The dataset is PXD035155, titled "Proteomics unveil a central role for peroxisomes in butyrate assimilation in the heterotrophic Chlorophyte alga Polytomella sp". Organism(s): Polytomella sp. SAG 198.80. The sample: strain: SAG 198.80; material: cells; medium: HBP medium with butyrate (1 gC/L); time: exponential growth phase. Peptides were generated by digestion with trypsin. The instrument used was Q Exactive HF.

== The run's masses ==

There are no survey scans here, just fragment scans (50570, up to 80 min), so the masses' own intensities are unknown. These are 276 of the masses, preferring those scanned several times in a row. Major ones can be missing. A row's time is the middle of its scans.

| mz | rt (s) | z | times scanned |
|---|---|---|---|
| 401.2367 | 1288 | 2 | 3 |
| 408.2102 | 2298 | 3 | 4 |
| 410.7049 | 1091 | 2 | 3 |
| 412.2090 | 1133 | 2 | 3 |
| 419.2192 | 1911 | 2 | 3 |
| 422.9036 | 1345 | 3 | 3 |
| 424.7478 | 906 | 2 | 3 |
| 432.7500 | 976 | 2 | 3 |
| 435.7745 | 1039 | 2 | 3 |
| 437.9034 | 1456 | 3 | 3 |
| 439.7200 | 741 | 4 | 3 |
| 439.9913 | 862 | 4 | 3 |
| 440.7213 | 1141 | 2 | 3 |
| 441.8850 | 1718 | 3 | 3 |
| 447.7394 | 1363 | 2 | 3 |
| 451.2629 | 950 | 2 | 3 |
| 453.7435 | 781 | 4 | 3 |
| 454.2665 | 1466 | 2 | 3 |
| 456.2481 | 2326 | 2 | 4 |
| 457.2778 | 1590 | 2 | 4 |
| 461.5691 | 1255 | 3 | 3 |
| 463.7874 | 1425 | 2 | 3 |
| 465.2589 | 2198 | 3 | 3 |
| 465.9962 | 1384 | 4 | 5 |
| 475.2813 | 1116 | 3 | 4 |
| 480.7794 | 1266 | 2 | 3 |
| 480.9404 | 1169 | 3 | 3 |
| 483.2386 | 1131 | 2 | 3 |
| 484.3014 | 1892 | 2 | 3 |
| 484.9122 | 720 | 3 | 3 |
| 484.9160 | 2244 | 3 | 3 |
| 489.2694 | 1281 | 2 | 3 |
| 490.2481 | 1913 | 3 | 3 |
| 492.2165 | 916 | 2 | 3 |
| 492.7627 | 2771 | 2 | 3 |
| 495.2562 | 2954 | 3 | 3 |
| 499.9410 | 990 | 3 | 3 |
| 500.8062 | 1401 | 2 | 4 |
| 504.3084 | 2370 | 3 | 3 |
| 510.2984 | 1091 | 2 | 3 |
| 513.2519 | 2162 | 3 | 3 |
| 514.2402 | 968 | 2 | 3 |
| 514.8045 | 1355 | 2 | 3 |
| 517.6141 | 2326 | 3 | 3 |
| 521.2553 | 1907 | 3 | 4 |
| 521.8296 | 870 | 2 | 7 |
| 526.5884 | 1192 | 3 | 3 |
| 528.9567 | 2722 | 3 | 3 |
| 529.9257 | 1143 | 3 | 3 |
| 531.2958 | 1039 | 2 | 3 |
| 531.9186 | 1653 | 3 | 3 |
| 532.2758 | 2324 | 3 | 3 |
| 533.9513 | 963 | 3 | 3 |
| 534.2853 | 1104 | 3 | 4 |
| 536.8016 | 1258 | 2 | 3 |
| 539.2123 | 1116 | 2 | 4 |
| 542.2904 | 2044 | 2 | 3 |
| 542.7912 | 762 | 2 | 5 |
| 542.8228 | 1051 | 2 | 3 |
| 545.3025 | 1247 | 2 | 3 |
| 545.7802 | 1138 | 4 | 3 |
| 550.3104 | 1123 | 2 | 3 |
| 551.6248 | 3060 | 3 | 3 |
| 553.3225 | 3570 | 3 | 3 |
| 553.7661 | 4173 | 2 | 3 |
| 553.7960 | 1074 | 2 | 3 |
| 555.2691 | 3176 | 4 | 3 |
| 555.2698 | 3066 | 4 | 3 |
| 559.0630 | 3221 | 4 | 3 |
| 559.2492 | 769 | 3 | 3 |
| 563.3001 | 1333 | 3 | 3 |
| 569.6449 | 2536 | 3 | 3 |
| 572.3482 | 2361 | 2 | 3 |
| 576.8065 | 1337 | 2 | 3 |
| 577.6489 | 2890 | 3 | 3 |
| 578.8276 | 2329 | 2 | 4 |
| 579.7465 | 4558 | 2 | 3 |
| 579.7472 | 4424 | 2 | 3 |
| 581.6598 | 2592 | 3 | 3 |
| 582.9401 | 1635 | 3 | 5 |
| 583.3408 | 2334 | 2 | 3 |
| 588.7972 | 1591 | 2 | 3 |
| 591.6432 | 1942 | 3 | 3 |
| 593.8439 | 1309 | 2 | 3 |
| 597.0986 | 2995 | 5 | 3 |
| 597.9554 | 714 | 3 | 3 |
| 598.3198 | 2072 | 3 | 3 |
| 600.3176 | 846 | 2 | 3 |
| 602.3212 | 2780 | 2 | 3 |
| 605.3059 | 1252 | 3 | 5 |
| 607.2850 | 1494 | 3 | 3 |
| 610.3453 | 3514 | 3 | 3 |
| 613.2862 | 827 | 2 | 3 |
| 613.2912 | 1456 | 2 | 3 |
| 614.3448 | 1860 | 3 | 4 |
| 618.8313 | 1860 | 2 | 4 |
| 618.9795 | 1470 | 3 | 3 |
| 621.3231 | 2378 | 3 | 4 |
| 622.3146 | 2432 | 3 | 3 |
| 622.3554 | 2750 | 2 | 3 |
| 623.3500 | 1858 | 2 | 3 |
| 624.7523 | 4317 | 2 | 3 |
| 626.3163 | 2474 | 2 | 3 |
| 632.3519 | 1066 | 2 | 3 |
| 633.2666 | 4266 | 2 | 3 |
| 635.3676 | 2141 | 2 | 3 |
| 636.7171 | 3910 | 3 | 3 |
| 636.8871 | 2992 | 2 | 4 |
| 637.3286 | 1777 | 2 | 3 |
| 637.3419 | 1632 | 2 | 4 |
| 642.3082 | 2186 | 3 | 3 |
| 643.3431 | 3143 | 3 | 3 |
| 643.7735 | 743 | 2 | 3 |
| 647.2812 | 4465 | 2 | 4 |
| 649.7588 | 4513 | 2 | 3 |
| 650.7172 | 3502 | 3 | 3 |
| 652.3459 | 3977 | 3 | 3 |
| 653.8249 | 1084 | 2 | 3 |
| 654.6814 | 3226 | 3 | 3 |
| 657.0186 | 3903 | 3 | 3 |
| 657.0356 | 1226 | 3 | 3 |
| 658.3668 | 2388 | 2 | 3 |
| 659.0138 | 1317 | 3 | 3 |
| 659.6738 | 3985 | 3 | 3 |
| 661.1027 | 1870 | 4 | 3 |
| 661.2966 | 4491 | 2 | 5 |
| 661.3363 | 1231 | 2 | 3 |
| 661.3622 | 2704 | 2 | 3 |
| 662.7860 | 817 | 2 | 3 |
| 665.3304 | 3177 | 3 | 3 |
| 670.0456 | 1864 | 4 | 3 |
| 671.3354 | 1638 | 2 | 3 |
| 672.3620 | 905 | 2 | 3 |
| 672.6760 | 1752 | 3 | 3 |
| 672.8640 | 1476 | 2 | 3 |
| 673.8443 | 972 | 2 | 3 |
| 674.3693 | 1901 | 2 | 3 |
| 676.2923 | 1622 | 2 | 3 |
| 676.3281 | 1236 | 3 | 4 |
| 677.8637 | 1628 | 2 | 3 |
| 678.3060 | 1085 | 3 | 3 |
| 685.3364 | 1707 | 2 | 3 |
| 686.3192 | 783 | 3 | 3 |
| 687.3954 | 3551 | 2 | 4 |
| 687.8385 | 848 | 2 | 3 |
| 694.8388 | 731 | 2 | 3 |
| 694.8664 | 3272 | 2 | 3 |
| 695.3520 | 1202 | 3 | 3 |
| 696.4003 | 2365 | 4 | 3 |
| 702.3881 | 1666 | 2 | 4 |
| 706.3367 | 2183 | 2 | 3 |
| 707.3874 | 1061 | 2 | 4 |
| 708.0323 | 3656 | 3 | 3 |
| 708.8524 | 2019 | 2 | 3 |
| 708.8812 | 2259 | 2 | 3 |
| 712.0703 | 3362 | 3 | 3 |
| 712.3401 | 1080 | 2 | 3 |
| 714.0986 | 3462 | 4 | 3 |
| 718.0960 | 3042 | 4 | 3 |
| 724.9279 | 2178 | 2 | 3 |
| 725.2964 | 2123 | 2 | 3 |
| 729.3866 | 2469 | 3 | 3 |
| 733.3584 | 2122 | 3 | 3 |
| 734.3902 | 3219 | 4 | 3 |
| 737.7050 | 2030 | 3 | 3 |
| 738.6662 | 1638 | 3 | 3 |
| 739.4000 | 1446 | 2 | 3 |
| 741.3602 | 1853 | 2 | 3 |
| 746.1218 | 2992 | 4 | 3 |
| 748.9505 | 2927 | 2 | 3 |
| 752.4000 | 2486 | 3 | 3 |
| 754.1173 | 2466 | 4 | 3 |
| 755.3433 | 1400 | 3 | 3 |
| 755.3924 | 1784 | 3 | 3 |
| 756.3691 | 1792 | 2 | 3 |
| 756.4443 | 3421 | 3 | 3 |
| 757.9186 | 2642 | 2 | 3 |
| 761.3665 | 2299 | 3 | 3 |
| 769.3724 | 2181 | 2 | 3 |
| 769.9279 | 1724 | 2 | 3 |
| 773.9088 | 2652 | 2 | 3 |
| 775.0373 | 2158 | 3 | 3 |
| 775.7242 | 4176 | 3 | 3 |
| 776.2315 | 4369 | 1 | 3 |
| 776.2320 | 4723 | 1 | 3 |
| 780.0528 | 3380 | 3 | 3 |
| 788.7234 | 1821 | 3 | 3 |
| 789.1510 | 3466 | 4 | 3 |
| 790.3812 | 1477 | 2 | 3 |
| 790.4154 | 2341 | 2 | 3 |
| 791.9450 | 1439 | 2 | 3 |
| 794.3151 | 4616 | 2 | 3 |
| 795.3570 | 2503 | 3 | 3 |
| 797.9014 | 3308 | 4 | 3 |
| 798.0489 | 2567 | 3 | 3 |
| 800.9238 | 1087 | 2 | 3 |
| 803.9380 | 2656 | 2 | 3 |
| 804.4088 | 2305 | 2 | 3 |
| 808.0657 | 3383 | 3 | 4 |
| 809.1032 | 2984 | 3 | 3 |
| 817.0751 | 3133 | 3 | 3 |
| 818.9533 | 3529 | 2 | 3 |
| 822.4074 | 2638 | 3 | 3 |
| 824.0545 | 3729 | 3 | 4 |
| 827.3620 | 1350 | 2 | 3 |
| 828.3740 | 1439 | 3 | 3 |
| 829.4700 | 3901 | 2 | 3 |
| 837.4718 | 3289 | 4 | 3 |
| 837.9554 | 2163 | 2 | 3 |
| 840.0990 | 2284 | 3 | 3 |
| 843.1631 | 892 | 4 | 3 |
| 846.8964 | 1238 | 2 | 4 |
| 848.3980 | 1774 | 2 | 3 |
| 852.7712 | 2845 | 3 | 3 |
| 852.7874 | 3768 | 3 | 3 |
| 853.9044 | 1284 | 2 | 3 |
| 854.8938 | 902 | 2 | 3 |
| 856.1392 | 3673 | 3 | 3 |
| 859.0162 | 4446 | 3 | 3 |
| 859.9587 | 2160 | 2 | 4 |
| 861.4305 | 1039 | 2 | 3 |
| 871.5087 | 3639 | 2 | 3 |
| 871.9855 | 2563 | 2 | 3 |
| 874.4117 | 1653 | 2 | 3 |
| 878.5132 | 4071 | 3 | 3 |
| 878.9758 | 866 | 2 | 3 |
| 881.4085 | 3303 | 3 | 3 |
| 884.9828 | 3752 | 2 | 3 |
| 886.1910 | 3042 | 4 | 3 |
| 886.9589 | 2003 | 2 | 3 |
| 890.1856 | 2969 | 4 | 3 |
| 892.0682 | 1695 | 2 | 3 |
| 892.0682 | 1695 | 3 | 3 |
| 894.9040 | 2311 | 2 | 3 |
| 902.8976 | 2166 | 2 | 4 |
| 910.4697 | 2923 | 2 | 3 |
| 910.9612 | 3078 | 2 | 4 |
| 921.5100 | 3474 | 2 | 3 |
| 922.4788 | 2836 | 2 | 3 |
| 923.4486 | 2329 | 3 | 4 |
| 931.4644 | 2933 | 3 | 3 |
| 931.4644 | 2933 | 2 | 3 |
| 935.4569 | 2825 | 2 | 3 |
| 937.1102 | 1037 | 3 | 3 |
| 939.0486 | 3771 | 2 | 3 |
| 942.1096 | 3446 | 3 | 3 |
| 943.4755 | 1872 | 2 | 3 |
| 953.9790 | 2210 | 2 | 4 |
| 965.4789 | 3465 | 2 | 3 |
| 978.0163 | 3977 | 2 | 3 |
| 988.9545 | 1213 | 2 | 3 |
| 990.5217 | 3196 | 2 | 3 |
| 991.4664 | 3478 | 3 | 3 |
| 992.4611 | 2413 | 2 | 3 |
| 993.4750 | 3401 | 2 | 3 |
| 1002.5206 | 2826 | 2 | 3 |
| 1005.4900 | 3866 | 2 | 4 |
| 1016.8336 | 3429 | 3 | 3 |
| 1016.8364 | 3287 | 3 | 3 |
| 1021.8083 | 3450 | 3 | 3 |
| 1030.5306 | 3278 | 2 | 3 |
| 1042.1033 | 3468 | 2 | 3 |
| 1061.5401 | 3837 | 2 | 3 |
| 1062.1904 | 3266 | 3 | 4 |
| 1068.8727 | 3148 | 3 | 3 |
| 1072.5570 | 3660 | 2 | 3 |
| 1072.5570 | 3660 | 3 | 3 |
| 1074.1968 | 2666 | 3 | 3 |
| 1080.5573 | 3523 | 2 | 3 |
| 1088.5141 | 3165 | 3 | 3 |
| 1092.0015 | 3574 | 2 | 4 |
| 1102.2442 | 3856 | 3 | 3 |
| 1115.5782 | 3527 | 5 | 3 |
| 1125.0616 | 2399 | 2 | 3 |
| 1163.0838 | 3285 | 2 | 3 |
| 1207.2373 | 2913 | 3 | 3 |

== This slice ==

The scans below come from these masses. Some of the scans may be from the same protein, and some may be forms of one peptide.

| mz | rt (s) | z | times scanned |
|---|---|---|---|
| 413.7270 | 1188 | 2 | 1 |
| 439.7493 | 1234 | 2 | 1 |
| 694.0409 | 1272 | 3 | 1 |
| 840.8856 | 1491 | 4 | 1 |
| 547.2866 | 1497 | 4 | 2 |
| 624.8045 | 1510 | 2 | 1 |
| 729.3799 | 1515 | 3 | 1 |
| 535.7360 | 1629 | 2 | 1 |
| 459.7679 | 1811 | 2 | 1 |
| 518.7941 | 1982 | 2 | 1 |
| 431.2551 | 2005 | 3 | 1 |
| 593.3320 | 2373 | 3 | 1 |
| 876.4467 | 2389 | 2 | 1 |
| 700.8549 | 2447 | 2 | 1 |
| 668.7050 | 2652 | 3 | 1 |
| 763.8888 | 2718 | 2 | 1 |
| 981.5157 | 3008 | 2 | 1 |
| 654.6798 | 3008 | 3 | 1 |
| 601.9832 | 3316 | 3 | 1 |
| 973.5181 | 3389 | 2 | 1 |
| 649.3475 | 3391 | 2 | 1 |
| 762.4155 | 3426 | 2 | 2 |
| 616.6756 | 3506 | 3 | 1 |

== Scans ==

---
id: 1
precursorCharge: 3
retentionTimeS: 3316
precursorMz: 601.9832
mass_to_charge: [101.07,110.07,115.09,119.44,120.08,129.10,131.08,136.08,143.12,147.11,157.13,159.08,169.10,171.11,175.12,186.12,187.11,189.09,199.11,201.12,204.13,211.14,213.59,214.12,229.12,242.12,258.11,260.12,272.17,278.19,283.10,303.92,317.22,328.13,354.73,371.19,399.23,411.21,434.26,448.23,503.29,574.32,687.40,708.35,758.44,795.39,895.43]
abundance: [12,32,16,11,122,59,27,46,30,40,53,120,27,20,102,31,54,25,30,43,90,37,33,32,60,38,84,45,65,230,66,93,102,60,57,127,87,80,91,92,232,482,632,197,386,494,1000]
Top hit: SATASTVDEALAIAADIGK 90%
Ions assigned:
- 147.11: y1+
- 204.13: y2+
- 317.22: y3+
- 503.29: y5+
- 574.32: y6+
- 687.40: y7+
- 758.44: y8+
- 260.12: b3+
- 129.10: y1-H2O+
- 186.12: y2-H2O+
- 187.11: y2-NH3+
- 242.12: b3-H2O+
- 131.08: a2+
- 258.11: AAD internal
- 371.19: IAAD internal

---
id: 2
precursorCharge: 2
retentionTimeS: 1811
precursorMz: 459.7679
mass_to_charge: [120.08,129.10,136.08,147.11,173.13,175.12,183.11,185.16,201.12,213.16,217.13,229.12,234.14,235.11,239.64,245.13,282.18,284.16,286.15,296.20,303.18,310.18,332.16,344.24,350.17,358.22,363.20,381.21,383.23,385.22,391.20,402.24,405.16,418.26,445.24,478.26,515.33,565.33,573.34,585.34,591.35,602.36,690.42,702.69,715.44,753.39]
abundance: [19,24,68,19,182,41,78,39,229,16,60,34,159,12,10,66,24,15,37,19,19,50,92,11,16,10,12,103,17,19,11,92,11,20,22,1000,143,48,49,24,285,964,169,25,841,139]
Top hit: EVVLPFSK 99%
Ions assigned:
- 147.11: y1+
- 234.14: y2+
- 381.21: y3+
- 478.26: y4+
- 239.64: y4++
- 591.35: y5+
- 690.42: y6+
- 229.12: b2+
- 129.10: y1-H2O+
- 363.20: y3-H2O+
- 573.34: y5-H2O+
- 310.18: b3-H2O+
- 201.12: a2+
- 185.16: VL-CO internal
- 213.16: VL internal
- 217.13: PF-CO internal
- 235.11: FS internal
- 245.13: PF internal
- 332.16: PFS internal
- 445.24: LPFS internal
- 120.08: imm F

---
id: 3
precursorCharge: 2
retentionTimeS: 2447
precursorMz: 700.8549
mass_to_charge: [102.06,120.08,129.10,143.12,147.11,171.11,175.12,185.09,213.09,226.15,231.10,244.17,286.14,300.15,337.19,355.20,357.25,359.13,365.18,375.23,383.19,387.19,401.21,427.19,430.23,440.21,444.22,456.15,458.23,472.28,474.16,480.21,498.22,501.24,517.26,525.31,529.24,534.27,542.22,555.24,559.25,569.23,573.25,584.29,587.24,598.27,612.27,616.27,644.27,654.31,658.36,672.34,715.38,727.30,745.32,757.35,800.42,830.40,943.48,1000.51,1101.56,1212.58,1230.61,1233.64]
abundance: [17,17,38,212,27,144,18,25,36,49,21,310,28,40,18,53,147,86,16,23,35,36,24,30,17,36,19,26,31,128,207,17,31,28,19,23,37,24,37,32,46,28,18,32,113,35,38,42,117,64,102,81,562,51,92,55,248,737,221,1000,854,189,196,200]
Top hit: GLETGLDGWDLPK 99%
Ions assigned:
- 147.11: y1+
- 244.17: y2+
- 357.25: y3+
- 472.28: y4+
- 658.36: y5+
- 715.38: y6+
- 830.40: y7+
- 943.48: y8+
- 1000.51: y9+
- 1101.56: y10+
- 1230.61: y11+
- 672.34: y12++
- 171.11: b2+
- 300.15: b3+
- 401.21: b4+
- 458.23: b5+
- 129.10: y1-H2O+
- 226.15: y2-H2O+
- 1212.58: y11-H2O+
- 383.19: b4-H2O+
- 440.21: b5-H2O+
- 143.12: a2+
- 430.23: a5+
- 213.09: ET-H2O internal
- 231.10: ET internal
- 286.14: GLD internal
- 359.13: DGW internal
- 387.19: TGLD internal
- 474.16: DGWD internal
- 102.06: imm E

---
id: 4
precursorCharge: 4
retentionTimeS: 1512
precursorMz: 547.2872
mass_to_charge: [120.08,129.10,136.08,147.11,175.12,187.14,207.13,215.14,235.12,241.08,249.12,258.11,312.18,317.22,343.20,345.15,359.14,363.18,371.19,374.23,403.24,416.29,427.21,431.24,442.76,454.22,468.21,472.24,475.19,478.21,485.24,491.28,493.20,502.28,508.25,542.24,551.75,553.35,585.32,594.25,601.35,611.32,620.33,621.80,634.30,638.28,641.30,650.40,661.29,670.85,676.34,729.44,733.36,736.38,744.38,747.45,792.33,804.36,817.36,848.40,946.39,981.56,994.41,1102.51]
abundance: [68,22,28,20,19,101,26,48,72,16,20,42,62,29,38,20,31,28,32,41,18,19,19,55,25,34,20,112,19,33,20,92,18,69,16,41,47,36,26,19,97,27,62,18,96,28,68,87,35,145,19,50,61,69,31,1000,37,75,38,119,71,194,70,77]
Top hit: TLQEINFTEEPHPPHVAVK 99%
Ions assigned:
- 147.11: y1+
- 317.22: y3+
- 416.29: y4+
- 553.35: y5+
- 650.40: y6+
- 747.45: y7+
- 374.23: y7++
- 442.76: y8++
- 981.56: y9+
- 491.28: y9++
- 620.33: y11++
- 670.85: y12++
- 744.38: y13++
- 215.14: b2+
- 343.20: b3+
- 472.24: b4+
- 585.32: b5+
- 129.10: y1-H2O+
- 611.32: y11-H2O++
- 187.14: a2+
- 207.13: PH-CO internal
- 235.12: PH internal
- 249.12: FT internal
- 258.11: QE internal
- 371.19: LQE internal
- 431.24: PPHV internal
- 485.24: QEIN internal
- 502.28: PPHVA internal
- 601.35: PPHVAV internal
- 120.08: imm F

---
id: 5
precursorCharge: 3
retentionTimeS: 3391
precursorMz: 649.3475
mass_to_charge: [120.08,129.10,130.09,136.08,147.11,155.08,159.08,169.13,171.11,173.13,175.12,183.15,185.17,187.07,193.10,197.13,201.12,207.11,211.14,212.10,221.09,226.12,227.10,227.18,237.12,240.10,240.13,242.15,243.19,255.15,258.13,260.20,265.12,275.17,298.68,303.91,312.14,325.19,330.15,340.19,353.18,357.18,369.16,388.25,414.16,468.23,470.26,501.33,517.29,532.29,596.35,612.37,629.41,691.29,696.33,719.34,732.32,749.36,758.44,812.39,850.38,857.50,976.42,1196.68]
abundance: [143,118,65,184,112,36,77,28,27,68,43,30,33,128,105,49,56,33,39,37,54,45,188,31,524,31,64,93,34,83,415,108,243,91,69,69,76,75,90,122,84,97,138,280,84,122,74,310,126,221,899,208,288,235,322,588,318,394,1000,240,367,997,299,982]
Top hit: TYVGPMTPELVEQILQK 99%
Ions assigned:
- 147.11: y1+
- 275.17: y2+
- 388.25: y3+
- 501.33: y4+
- 629.41: y5+
- 758.44: y6+
- 857.50: y7+
- 1196.68: y10+
- 265.12: b2+
- 129.10: y1-H2O+
- 130.09: y1-NH3+
- 612.37: y5-NH3+
- 732.32: b7-H2O+
- 237.12: a2+
- 155.08: GP internal
- 227.10: PE internal
- 227.18: IL internal
- 242.15: QI internal
- 312.14: PMT-H2O internal
- 330.15: PMT internal
- 340.19: PEL internal
- 357.18: VEQ internal
- 470.26: LVEQ internal
- 136.08: imm Y

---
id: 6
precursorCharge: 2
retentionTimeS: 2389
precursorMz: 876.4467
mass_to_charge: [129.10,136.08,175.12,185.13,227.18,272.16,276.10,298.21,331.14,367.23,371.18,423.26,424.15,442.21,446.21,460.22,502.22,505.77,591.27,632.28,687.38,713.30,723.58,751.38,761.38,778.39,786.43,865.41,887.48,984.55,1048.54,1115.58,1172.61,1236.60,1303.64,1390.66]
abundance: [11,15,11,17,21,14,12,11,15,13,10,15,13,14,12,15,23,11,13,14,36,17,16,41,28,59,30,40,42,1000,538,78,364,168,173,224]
Top hit: LALSMGMPTVTTVAGM(ox)R 90%
Ions assigned:
- 175.12: y1+
- 751.38: y7+
- 1048.54: y10+
- 1236.60: y12+
- 185.13: b2+
- 298.21: b3+
- 687.38: y7-CH4SO+
- 984.55: y10-CH4SO+
- 1115.58: y11-CH4SO+
- 1172.61: y12-CH4SO+
- 1303.64: y13-CH4SO+
- 367.23: b4-H2O+
- 272.16: ALS internal
- 276.10: SMG internal

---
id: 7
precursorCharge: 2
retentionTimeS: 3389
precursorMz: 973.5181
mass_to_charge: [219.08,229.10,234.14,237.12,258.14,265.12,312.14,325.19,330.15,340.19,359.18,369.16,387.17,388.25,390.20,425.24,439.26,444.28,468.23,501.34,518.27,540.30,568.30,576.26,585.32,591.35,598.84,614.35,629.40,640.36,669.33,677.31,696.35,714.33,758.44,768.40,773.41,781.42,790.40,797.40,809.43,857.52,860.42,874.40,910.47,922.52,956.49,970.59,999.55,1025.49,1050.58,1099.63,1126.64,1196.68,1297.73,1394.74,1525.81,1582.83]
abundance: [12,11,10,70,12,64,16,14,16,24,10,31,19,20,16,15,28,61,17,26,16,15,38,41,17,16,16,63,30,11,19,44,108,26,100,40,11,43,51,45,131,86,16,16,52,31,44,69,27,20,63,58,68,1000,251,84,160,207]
The same neutral mass as scan 5, at another charge and at about the same time. The peaks in common include scan 5's b2+, y3+, y4+, y5+, y6+, y7+ and y10+.
Top hit: TYVGPMTPELVEQILQK 99%
Ions assigned:
- 388.25: y3+
- 501.34: y4+
- 629.40: y5+
- 758.44: y6+
- 857.52: y7+
- 970.59: y8+
- 1099.63: y9+
- 1196.68: y10+
- 598.84: y10++
- 1297.73: y11+
- 1525.81: y13+
- 1582.83: y14+
- 265.12: b2+
- 518.27: b5+
- 258.14: y2-NH3+
- 640.36: y11-H2O++
- 237.12: a2+
- 229.10: PM internal
- 312.14: PMT-H2O internal
- 330.15: PMT internal
- 340.19: PEL internal
- 387.17: GPMT internal
- 439.26: PELV internal
- 568.30: PELVE internal
- 696.35: PELVEQ internal

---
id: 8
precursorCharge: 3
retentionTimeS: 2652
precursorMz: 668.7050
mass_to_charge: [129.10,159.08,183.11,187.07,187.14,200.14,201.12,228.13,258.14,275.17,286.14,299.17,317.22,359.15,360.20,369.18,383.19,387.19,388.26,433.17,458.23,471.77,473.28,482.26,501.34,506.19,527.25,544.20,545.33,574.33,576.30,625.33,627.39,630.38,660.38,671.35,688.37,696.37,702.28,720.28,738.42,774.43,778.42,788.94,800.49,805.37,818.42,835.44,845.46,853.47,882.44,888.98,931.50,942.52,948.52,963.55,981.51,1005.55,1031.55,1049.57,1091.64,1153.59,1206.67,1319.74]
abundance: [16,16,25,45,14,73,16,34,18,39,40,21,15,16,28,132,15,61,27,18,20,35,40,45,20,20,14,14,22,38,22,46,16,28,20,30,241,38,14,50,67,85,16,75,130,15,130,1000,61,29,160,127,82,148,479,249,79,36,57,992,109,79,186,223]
Top hit: NLAETGVLDKYGIELIGAK 99%
Ions assigned:
- 275.17: y3+
- 388.26: y4+
- 501.34: y5+
- 630.38: y6+
- 800.49: y8+
- 963.55: y9+
- 1091.64: y10+
- 1206.67: y11+
- 1319.74: y12+
- 660.38: y12++
- 738.42: y14++
- 788.94: y15++
- 853.47: y16++
- 888.98: y17++
- 228.13: b2+
- 299.17: b3+
- 129.10: y1-H2O+
- 201.12: y2-NH3+
- 258.14: y3-NH3+
- 473.28: y9-H2O++
- 200.14: a2+
- 387.19: ETGV internal

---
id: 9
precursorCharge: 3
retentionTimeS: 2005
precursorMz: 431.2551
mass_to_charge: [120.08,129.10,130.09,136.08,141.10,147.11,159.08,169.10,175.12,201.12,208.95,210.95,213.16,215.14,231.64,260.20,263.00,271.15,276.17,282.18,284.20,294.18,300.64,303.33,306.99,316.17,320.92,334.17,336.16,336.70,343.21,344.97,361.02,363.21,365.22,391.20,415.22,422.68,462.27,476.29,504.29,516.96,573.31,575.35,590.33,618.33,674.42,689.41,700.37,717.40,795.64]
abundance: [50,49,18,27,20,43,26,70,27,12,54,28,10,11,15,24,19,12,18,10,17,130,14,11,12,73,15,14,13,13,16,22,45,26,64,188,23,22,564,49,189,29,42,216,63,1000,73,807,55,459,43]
Top hit: RYALNVIPAFK 99%
Ions assigned:
- 147.11: y1+
- 294.18: y2+
- 365.22: y3+
- 462.27: y4+
- 231.64: y4++
- 575.35: y5+
- 674.42: y6+
- 391.20: b3+
- 504.29: b4+
- 618.33: b5+
- 717.40: b6+
- 129.10: y1-H2O+
- 130.09: y1-NH3+
- 276.17: y2-H2O+
- 700.37: b6-NH3+
- 363.21: a3+
- 689.41: a6+
- 141.10: PA-CO internal
- 169.10: PA internal
- 213.16: VI internal
- 282.18: IPA internal
- 316.17: PAF internal
- 120.08: imm F
- 136.08: imm Y

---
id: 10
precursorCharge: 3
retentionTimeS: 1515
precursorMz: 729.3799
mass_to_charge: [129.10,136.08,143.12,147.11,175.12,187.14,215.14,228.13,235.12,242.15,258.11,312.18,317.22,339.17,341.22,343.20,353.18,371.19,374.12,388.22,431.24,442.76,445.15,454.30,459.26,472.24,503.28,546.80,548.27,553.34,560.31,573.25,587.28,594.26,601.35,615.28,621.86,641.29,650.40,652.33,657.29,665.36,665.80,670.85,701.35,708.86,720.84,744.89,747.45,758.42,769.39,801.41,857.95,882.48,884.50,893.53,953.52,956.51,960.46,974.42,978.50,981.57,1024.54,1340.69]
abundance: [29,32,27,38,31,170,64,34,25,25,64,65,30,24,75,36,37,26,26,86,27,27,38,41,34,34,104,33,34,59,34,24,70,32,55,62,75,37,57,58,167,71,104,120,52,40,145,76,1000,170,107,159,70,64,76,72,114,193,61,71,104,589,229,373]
The same neutral mass as scan 4, in a different charge state and at about the same time. Shared peaks include scan 4's y1+, y3+, y5+, y6+, y7+, y8++, y9+ and y12++.
Top hit: TLQEINFTEEPHPPHVAVK 99%
Ions assigned:
- 147.11: y1+
- 317.22: y3+
- 553.34: y5+
- 650.40: y6+
- 747.45: y7+
- 884.50: y8+
- 442.76: y8++
- 981.57: y9+
- 1340.69: y12+
- 670.85: y12++
- 801.41: y14++
- 857.95: y15++
- 215.14: b2+
- 343.20: b3+
- 472.24: b4+
- 129.10: y1-H2O+
- 546.80: y10-H2O++
- 187.14: a2+
- 228.13: IN internal
- 235.12: PH internal
- 242.15: LQ internal
- 258.11: QE internal
- 353.18: LQE-H2O internal
- 371.19: LQE internal
- 431.24: PPHV internal
- 601.35: PPHVAV internal
- 665.36: PHPPHV internal

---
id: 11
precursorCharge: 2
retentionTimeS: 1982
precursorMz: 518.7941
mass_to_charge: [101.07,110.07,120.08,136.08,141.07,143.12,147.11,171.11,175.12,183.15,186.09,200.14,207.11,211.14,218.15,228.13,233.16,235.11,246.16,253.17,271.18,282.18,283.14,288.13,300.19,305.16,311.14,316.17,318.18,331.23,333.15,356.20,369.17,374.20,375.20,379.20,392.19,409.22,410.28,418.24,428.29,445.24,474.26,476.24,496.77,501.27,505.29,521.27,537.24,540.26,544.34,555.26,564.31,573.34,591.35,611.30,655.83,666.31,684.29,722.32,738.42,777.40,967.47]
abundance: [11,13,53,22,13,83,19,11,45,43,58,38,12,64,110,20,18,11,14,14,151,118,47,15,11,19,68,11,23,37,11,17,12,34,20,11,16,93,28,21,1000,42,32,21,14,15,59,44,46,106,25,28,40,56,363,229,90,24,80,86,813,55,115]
Top hit: AGGIFYPLAK 99%
Ions assigned:
- 147.11: y1+
- 218.15: y2+
- 331.23: y3+
- 428.29: y4+
- 591.35: y5+
- 738.42: y6+
- 186.09: b3+
- 200.14: y2-H2O+
- 410.28: y4-H2O+
- 101.07: a2+
- 143.12: GI-CO internal
- 171.11: GI internal
- 183.15: PL-CO internal
- 211.14: PL internal
- 228.13: GGI internal
- 282.18: PLA internal
- 283.14: FY-CO internal
- 311.14: FY internal
- 318.18: GIF internal
- 374.20: YPL internal
- 445.24: YPLA internal
- 521.27: IFYP internal
- 120.08: imm F
- 136.08: imm Y

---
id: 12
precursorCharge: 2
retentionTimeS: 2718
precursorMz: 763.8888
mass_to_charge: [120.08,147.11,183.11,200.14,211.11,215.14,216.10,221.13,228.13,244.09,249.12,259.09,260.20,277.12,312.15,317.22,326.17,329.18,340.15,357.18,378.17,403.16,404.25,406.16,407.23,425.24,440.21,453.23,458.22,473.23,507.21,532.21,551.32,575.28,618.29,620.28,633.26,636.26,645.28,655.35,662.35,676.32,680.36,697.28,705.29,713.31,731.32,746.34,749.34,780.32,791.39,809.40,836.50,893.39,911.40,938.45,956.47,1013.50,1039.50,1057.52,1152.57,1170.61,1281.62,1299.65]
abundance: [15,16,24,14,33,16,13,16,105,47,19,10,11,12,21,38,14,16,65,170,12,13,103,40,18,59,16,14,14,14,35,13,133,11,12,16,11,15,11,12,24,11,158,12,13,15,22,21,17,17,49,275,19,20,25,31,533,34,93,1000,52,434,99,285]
Top hit: LNELTFEEFSGLK 99%
Ions assigned:
- 147.11: y1+
- 260.20: y2+
- 317.22: y3+
- 404.25: y4+
- 551.32: y5+
- 680.36: y6+
- 809.40: y7+
- 956.47: y8+
- 1057.52: y9+
- 1170.61: y10+
- 1299.65: y11+
- 228.13: b2+
- 357.18: b3+
- 662.35: y6-H2O+
- 791.39: y7-H2O+
- 938.45: y8-H2O+
- 1039.50: y9-H2O+
- 1281.62: y11-H2O+
- 211.11: b2-NH3+
- 340.15: b3-NH3+
- 453.23: b4-NH3+
- 200.14: a2+
- 329.18: a3+
- 215.14: LT internal
- 216.10: NE-CO internal
- 221.13: TF-CO internal
- 244.09: NE internal
- 249.12: TF internal
- 259.09: EE internal
- 277.12: FE internal
- 378.17: TFE internal
- 406.16: FEE internal
- 458.22: NELT internal
- 507.21: TFEE internal
- 120.08: imm F

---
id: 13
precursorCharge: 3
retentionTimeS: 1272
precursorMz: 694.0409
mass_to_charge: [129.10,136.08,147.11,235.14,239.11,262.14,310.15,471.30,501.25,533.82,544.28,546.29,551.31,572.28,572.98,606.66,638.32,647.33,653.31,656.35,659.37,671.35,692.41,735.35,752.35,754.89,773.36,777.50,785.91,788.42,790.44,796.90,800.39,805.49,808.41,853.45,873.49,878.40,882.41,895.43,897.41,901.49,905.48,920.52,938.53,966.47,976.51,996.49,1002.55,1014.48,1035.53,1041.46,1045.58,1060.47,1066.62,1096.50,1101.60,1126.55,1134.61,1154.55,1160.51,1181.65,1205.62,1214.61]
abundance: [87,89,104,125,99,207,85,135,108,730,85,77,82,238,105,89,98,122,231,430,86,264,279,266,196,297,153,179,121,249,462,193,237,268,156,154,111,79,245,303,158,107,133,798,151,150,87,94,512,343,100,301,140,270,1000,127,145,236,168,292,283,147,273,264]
Top hit: YVTHAVEVDPERPVLIDK 99%
Ions assigned:
- 147.11: y1+
- 262.14: y2+
- 1066.62: y9+
- 533.82: y9++
- 1181.65: y10+
- 790.44: y14++
- 572.98: y15+++
- 606.66: y16+++
- 501.25: b4+
- 572.28: b5+
- 671.35: b6+
- 800.39: b7+
- 1014.48: b9+
- 796.90: b14++
- 853.45: b15++
- 129.10: y1-H2O+
- 996.49: b9-H2O+
- 901.49: b16-NH3++
- 235.14: a2+
- 544.28: a5+
- 310.15: THA internal
- 692.41: PERPVL internal
- 136.08: imm Y

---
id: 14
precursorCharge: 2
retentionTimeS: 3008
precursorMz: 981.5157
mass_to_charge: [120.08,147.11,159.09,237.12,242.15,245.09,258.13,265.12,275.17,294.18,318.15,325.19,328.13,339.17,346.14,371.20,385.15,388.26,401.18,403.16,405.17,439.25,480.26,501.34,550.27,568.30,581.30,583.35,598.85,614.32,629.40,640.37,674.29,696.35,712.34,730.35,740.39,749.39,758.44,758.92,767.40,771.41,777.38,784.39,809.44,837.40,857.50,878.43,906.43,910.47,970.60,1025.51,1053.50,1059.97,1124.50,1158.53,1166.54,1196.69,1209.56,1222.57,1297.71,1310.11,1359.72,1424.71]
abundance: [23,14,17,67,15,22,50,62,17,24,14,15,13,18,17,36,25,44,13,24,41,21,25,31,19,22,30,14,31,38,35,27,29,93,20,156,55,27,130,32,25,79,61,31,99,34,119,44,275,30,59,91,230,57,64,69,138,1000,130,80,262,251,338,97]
Against scan 7, this peptide measures about 16.00 Da heavier. Shared peaks include scan 7's y4+, y5+, y6+, y7+, y8+, y10+, y10++ and y11+.
Top hit: TYVGPM(ox)TPELVEQILQK 99%
Ions assigned:
- 147.11: y1+
- 275.17: y2+
- 388.26: y3+
- 501.34: y4+
- 629.40: y5+
- 758.44: y6+
- 857.50: y7+
- 970.60: y8+
- 1196.69: y10+
- 598.85: y10++
- 1297.71: y11+
- 771.41: y13++
- 265.12: b2+
- 640.37: y11-H2O++
- 237.12: a2+
- 328.13: PM(ox)T-H2O internal
- 346.14: PM(ox)T internal
- 401.18: VGPM(ox) internal
- 403.16: GPM(ox)T internal
- 439.25: PELV internal
- 568.30: PELVE internal
- 696.35: PELVEQ internal

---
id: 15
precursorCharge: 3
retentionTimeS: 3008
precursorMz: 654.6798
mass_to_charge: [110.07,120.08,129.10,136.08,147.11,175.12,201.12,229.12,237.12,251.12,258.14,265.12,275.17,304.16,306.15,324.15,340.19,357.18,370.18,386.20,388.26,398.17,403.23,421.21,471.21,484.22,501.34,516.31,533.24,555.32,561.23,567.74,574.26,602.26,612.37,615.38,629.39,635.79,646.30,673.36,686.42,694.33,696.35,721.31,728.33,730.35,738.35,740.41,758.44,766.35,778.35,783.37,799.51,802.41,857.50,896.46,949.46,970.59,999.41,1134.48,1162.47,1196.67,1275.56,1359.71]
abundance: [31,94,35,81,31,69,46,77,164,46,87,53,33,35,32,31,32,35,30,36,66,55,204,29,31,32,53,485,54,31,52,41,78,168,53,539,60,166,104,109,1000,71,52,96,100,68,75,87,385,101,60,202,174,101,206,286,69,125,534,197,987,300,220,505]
Same neutral mass as scan 14, at another charge and at about the same time. Shared peaks include that scan's y2+, y3+, y4+, y5+, y6+, y7+, y8+ and y10+.
Top hit: TYVGPM(ox)TPELVEQILQK 99%
Ions assigned:
- 147.11: y1+
- 275.17: y2+
- 388.26: y3+
- 501.34: y4+
- 629.39: y5+
- 758.44: y6+
- 857.50: y7+
- 970.59: y8+
- 1196.67: y10+
- 265.12: b2+
- 421.21: b4+
- 766.35: b7+
- 129.10: y1-H2O+
- 612.37: y5-NH3+
- 237.12: a2+
- 136.08: imm Y

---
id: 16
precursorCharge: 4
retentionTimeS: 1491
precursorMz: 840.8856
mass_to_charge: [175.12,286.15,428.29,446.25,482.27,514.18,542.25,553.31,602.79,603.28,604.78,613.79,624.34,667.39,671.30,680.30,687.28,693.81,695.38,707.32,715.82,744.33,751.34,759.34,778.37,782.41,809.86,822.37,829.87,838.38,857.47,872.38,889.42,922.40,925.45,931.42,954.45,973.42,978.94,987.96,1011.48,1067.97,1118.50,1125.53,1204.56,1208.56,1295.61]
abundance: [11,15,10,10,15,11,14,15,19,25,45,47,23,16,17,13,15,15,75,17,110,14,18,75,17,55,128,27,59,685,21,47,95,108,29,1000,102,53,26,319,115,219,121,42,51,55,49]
Top hit: ERPVAAASGN(deam)GNTC(cam)IWGTSPESIDQAEDRDR 95%
Ions assigned:
- 175.12: y1+
- 446.25: y3+
- 889.42: y7+
- 1204.56: y10+
- 602.79: y10++
- 715.82: y12++
- 759.34: y13++
- 809.86: y14++
- 838.38: y15++
- 931.42: y16++
- 987.96: y17++
- 1067.97: y18++
- 1118.50: y19++
- 286.15: b2+
- 482.27: b4+
- 553.31: b5+
- 624.34: b6+
- 695.38: b7+
- 782.41: b8+
- 954.45: b10+
- 1011.48: b11+
- 1125.53: b12+
- 613.79: b13++
- 693.81: b14++
- 744.33: y6-NH3+
- 872.38: y7-NH3+
- 707.32: y12-NH3++
- 829.87: y15-NH3++
- 922.40: y16-H2O++
- 978.94: y17-H2O++
- 1208.56: b13-H2O+
- 604.78: b13-H2O++
- 667.39: a7+
- 542.25: PESID internal
- 603.28: y10++ isotope

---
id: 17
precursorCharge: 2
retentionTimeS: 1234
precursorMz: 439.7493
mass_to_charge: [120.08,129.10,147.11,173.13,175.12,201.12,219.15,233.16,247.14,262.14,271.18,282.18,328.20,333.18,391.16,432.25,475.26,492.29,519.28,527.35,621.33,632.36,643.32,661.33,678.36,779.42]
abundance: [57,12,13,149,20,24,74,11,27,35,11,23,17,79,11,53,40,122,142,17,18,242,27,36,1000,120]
Top hit: VFLSVADK 90%
Ions assigned:
- 147.11: y1+
- 262.14: y2+
- 333.18: y3+
- 432.25: y4+
- 519.28: y5+
- 632.36: y6+
- 779.42: y7+
- 247.14: b2+
- 129.10: y1-H2O+
- 219.15: a2+
- 120.08: imm F

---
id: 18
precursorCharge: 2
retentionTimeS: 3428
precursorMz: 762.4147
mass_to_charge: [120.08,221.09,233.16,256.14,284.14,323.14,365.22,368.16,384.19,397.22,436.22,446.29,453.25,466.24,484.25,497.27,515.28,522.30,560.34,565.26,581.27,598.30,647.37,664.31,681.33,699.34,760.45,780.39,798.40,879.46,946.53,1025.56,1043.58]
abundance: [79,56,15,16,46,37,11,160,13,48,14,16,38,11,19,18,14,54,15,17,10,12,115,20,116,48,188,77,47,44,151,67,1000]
Top hit: YGFIPWLSNTVVK 99%
Ions assigned:
- 446.29: y4+
- 560.34: y5+
- 647.37: y6+
- 760.45: y7+
- 946.53: y8+
- 1043.58: y9+
- 522.30: y9++
- 221.09: b2+
- 368.16: b3+
- 1025.56: y9-H2O+
- 256.14: PW-CO internal
- 284.14: PW internal
- 397.22: IPW internal
- 484.25: PWLS internal
- 598.30: PWLSN internal
- 699.34: PWLSNT internal
- 120.08: imm F

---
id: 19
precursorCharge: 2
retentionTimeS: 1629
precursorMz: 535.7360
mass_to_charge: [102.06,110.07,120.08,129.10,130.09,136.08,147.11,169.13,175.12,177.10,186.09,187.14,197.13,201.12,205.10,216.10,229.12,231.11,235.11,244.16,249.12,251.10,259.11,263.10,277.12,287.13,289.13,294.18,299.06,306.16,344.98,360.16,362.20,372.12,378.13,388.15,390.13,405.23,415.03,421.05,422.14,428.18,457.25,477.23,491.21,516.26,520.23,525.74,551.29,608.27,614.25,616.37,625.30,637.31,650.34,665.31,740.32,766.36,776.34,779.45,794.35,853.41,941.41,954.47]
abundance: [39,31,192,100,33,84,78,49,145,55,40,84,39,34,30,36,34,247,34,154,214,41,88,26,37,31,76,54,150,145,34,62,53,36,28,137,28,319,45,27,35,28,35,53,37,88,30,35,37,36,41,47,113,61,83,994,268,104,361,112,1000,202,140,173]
Top hit: EFEMEVMR 99%
Ions assigned:
- 175.12: y1+
- 306.16: y2+
- 405.23: y3+
- 665.31: y5+
- 794.35: y6+
- 941.41: y7+
- 277.12: b2+
- 289.13: y2-NH3+
- 516.26: y4-H2O+
- 776.34: y6-H2O+
- 259.11: b2-H2O+
- 388.15: b3-H2O+
- 102.06: a1+
- 249.12: a2+
- 201.12: EV-CO internal
- 229.12: EV internal
- 360.16: MEV internal
- 120.08: imm F

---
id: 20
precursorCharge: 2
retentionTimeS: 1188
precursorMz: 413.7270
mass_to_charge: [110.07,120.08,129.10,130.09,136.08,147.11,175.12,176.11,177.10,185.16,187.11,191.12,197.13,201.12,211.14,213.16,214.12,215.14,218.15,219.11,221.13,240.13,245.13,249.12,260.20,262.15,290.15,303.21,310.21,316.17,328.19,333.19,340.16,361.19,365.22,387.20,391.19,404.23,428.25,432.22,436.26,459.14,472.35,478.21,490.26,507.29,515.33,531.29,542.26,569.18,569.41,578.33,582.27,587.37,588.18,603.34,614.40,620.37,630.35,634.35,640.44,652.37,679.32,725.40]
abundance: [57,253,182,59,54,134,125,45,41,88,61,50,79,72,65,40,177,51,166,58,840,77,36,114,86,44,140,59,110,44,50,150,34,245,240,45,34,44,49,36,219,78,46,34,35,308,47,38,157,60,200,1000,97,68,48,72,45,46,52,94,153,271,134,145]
Top hit: TFAAAFAK 99%
Ions assigned:
- 147.11: y1+
- 218.15: y2+
- 365.22: y3+
- 436.26: y4+
- 507.29: y5+
- 578.33: y6+
- 725.40: y7+
- 249.12: b2+
- 129.10: y1-H2O+
- 130.09: y1-NH3+
- 201.12: y2-NH3+
- 490.26: y5-NH3+
- 221.13: a2+
- 191.12: FA-CO internal
- 214.12: AAA internal
- 219.11: FA internal
- 290.15: FAA internal
- 361.19: FAAA internal
- 120.08: imm F

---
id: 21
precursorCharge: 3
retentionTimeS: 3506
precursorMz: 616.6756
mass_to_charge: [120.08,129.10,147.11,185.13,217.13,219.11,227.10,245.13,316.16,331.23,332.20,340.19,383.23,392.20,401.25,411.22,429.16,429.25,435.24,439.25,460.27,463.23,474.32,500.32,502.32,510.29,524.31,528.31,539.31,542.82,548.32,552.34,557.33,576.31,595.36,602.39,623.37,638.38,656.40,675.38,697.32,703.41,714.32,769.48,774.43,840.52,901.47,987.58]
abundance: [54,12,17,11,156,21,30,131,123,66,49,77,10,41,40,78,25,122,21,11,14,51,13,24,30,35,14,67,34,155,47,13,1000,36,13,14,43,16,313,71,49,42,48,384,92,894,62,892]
Top hit: LAVGYTLDQIANDITLK 90%
Ions assigned:
- 147.11: y1+
- 474.32: y4+
- 774.43: y7+
- 185.13: b2+
- 129.10: y1-H2O+

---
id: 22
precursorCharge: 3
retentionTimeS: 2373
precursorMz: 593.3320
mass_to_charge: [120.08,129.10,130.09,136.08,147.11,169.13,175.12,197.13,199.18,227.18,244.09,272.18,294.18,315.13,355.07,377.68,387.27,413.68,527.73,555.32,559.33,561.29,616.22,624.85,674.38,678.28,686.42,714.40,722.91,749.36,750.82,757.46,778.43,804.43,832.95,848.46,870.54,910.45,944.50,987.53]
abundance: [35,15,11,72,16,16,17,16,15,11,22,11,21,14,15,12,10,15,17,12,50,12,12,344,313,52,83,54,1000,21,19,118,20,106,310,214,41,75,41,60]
Top hit: LGYPVMIRPSYVLGGR 99%
Ions assigned:
- 175.12: y1+
- 848.46: y8+
- 559.33: y10++
- 624.85: y11++
- 674.38: y12++
- 722.91: y13++
- 804.43: y14++
- 832.95: y15++
- 987.53: y9-NH3+
- 714.40: y13-NH3++
- 169.13: PV-CO internal
- 197.13: PV internal
- 136.08: imm Y

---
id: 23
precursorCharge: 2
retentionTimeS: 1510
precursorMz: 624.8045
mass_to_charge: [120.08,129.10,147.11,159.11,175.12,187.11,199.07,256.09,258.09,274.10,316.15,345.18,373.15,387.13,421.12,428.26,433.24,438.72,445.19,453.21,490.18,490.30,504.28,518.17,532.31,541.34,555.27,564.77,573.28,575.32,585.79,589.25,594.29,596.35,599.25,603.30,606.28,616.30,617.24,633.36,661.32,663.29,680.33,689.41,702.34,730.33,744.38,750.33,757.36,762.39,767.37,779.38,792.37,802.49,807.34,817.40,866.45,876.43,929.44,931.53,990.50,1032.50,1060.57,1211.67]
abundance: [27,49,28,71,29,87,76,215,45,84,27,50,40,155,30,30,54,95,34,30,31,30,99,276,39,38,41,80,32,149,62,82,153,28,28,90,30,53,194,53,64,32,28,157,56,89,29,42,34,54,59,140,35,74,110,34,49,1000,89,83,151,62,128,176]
Top hit: DTGVPC(cam)EMVLK 99%
Ions assigned:
- 147.11: y1+
- 490.30: y4+
- 779.38: y6+
- 876.43: y7+
- 438.72: y7++
- 274.10: b3+
- 129.10: y1-H2O+
- 199.07: b2-H2O+
- 256.09: b3-H2O+
- 387.13: PC(cam)E internal
- 421.12: C(cam)EM internal
- 518.17: PC(cam)EM internal
- 617.24: PC(cam)EMV internal
- 730.33: PC(cam)EMVL internal

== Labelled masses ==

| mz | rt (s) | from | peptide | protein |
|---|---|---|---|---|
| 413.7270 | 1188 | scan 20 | TFAAAFAK | Carbamoyl phosphate synthase arginine-specific large chain, chloroplastic (A0A7S0YCQ4) |
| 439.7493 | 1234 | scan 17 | VFLSVADK | Carbamoyl phosphate synthase arginine-specific large chain, chloroplastic (A0A7S0YCQ4) |
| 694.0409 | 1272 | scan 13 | YVTHAVEVDPERPVLIDK | Carbamoyl phosphate synthase arginine-specific large chain, chloroplastic (A0A7S0YCQ4) |
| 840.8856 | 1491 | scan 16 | ERPVAAASGN(deam)GNTC(cam)IWGTSPESIDQAEDRDR | Carbamoyl phosphate synthase arginine-specific large chain, chloroplastic (A0A7S0YCQ4) |
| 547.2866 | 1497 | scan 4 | TLQEINFTEEPHPPHVAVK | Carbamoyl phosphate synthase arginine-specific large chain, chloroplastic (A0A7S0YCQ4) |
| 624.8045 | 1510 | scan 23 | DTGVPC(cam)EMVLK | Carbamoyl phosphate synthase arginine-specific large chain, chloroplastic (A0A7S0YCQ4) |
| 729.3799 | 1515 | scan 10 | TLQEINFTEEPHPPHVAVK | Carbamoyl phosphate synthase arginine-specific large chain, chloroplastic (A0A7S0YCQ4) |
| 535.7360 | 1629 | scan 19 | EFEMEVMR | Carbamoyl phosphate synthase arginine-specific large chain, chloroplastic (A0A7S0YCQ4) |
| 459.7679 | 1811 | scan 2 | EVVLPFSK | Carbamoyl phosphate synthase arginine-specific large chain, chloroplastic (A0A7S0YCQ4) |
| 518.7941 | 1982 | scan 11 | AGGIFYPLAK | Uncharacterized protein (A0A7S0VAM7) |
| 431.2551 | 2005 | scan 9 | RYALNVIPAFK | Carbamoyl phosphate synthase arginine-specific large chain, chloroplastic (A0A7S0YCQ4) |
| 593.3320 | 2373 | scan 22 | LGYPVMIRPSYVLGGR | Carbamoyl phosphate synthase arginine-specific large chain, chloroplastic (A0A7S0YCQ4) |
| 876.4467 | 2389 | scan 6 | LALSMGMPTVTTVAGM(ox)R | Carbamoyl phosphate synthase arginine-specific large chain, chloroplastic (A0A7S0YCQ4) |
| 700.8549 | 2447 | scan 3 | GLETGLDGWDLPK | Carbamoyl phosphate synthase arginine-specific large chain, chloroplastic (A0A7S0YCQ4) |
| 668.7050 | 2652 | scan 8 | NLAETGVLDKYGIELIGAK | Carbamoyl phosphate synthase arginine-specific large chain, chloroplastic (A0A7S0YCQ4) |
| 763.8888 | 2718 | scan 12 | LNELTFEEFSGLK | Carbamoyl phosphate synthase arginine-specific large chain, chloroplastic (A0A7S0YCQ4) |
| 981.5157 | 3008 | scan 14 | TYVGPM(ox)TPELVEQILQK | Carbamoyl phosphate synthase arginine-specific large chain, chloroplastic (A0A7S0YCQ4) |
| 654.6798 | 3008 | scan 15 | TYVGPM(ox)TPELVEQILQK | Carbamoyl phosphate synthase arginine-specific large chain, chloroplastic (A0A7S0YCQ4) |
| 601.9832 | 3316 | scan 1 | SATASTVDEALAIAADIGK | Carbamoyl phosphate synthase arginine-specific large chain, chloroplastic (A0A7S0YCQ4) |
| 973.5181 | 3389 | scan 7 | TYVGPMTPELVEQILQK | Carbamoyl phosphate synthase arginine-specific large chain, chloroplastic (A0A7S0YCQ4) |
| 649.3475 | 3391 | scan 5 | TYVGPMTPELVEQILQK | Carbamoyl phosphate synthase arginine-specific large chain, chloroplastic (A0A7S0YCQ4) |
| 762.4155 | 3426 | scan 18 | YGFIPWLSNTVVK | Uncharacterized protein (A0A7S0VAM7) |
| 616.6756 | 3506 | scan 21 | LAVGYTLDQIANDITLK | Carbamoyl phosphate synthase arginine-specific large chain, chloroplastic (A0A7S0YCQ4) |

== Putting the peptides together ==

- Scans 1, 2, 3, 4, 5, 6, 7, 8, 9, 10, 12, 13, 14, 15, 16, 17, 19, 20, 21, 22 and 23: 17 peptides of Carbamoyl phosphate synthase arginine-specific large chain, chloroplastic (PPAR00522_LOCUS9383, A0A7S0YCQ4, Polytomella parva). These scans cover residues 22-38, 59-77, 104-122, 174-181, 285-301, 359-371, 438-450, 474-484, 616-646, 677-692, 706-723, 843-869, 893-900, 915-922, 953-963 and 1003-1019 of its 1055 residues.
- Scans 11 and 18: 2 peptides of Uncharacterized protein (PPAR00522_LOCUS15600, A0A7S0VAM7, Polytomella parva). These scans cover residues 229-238 and 424-436 of its 556 residues.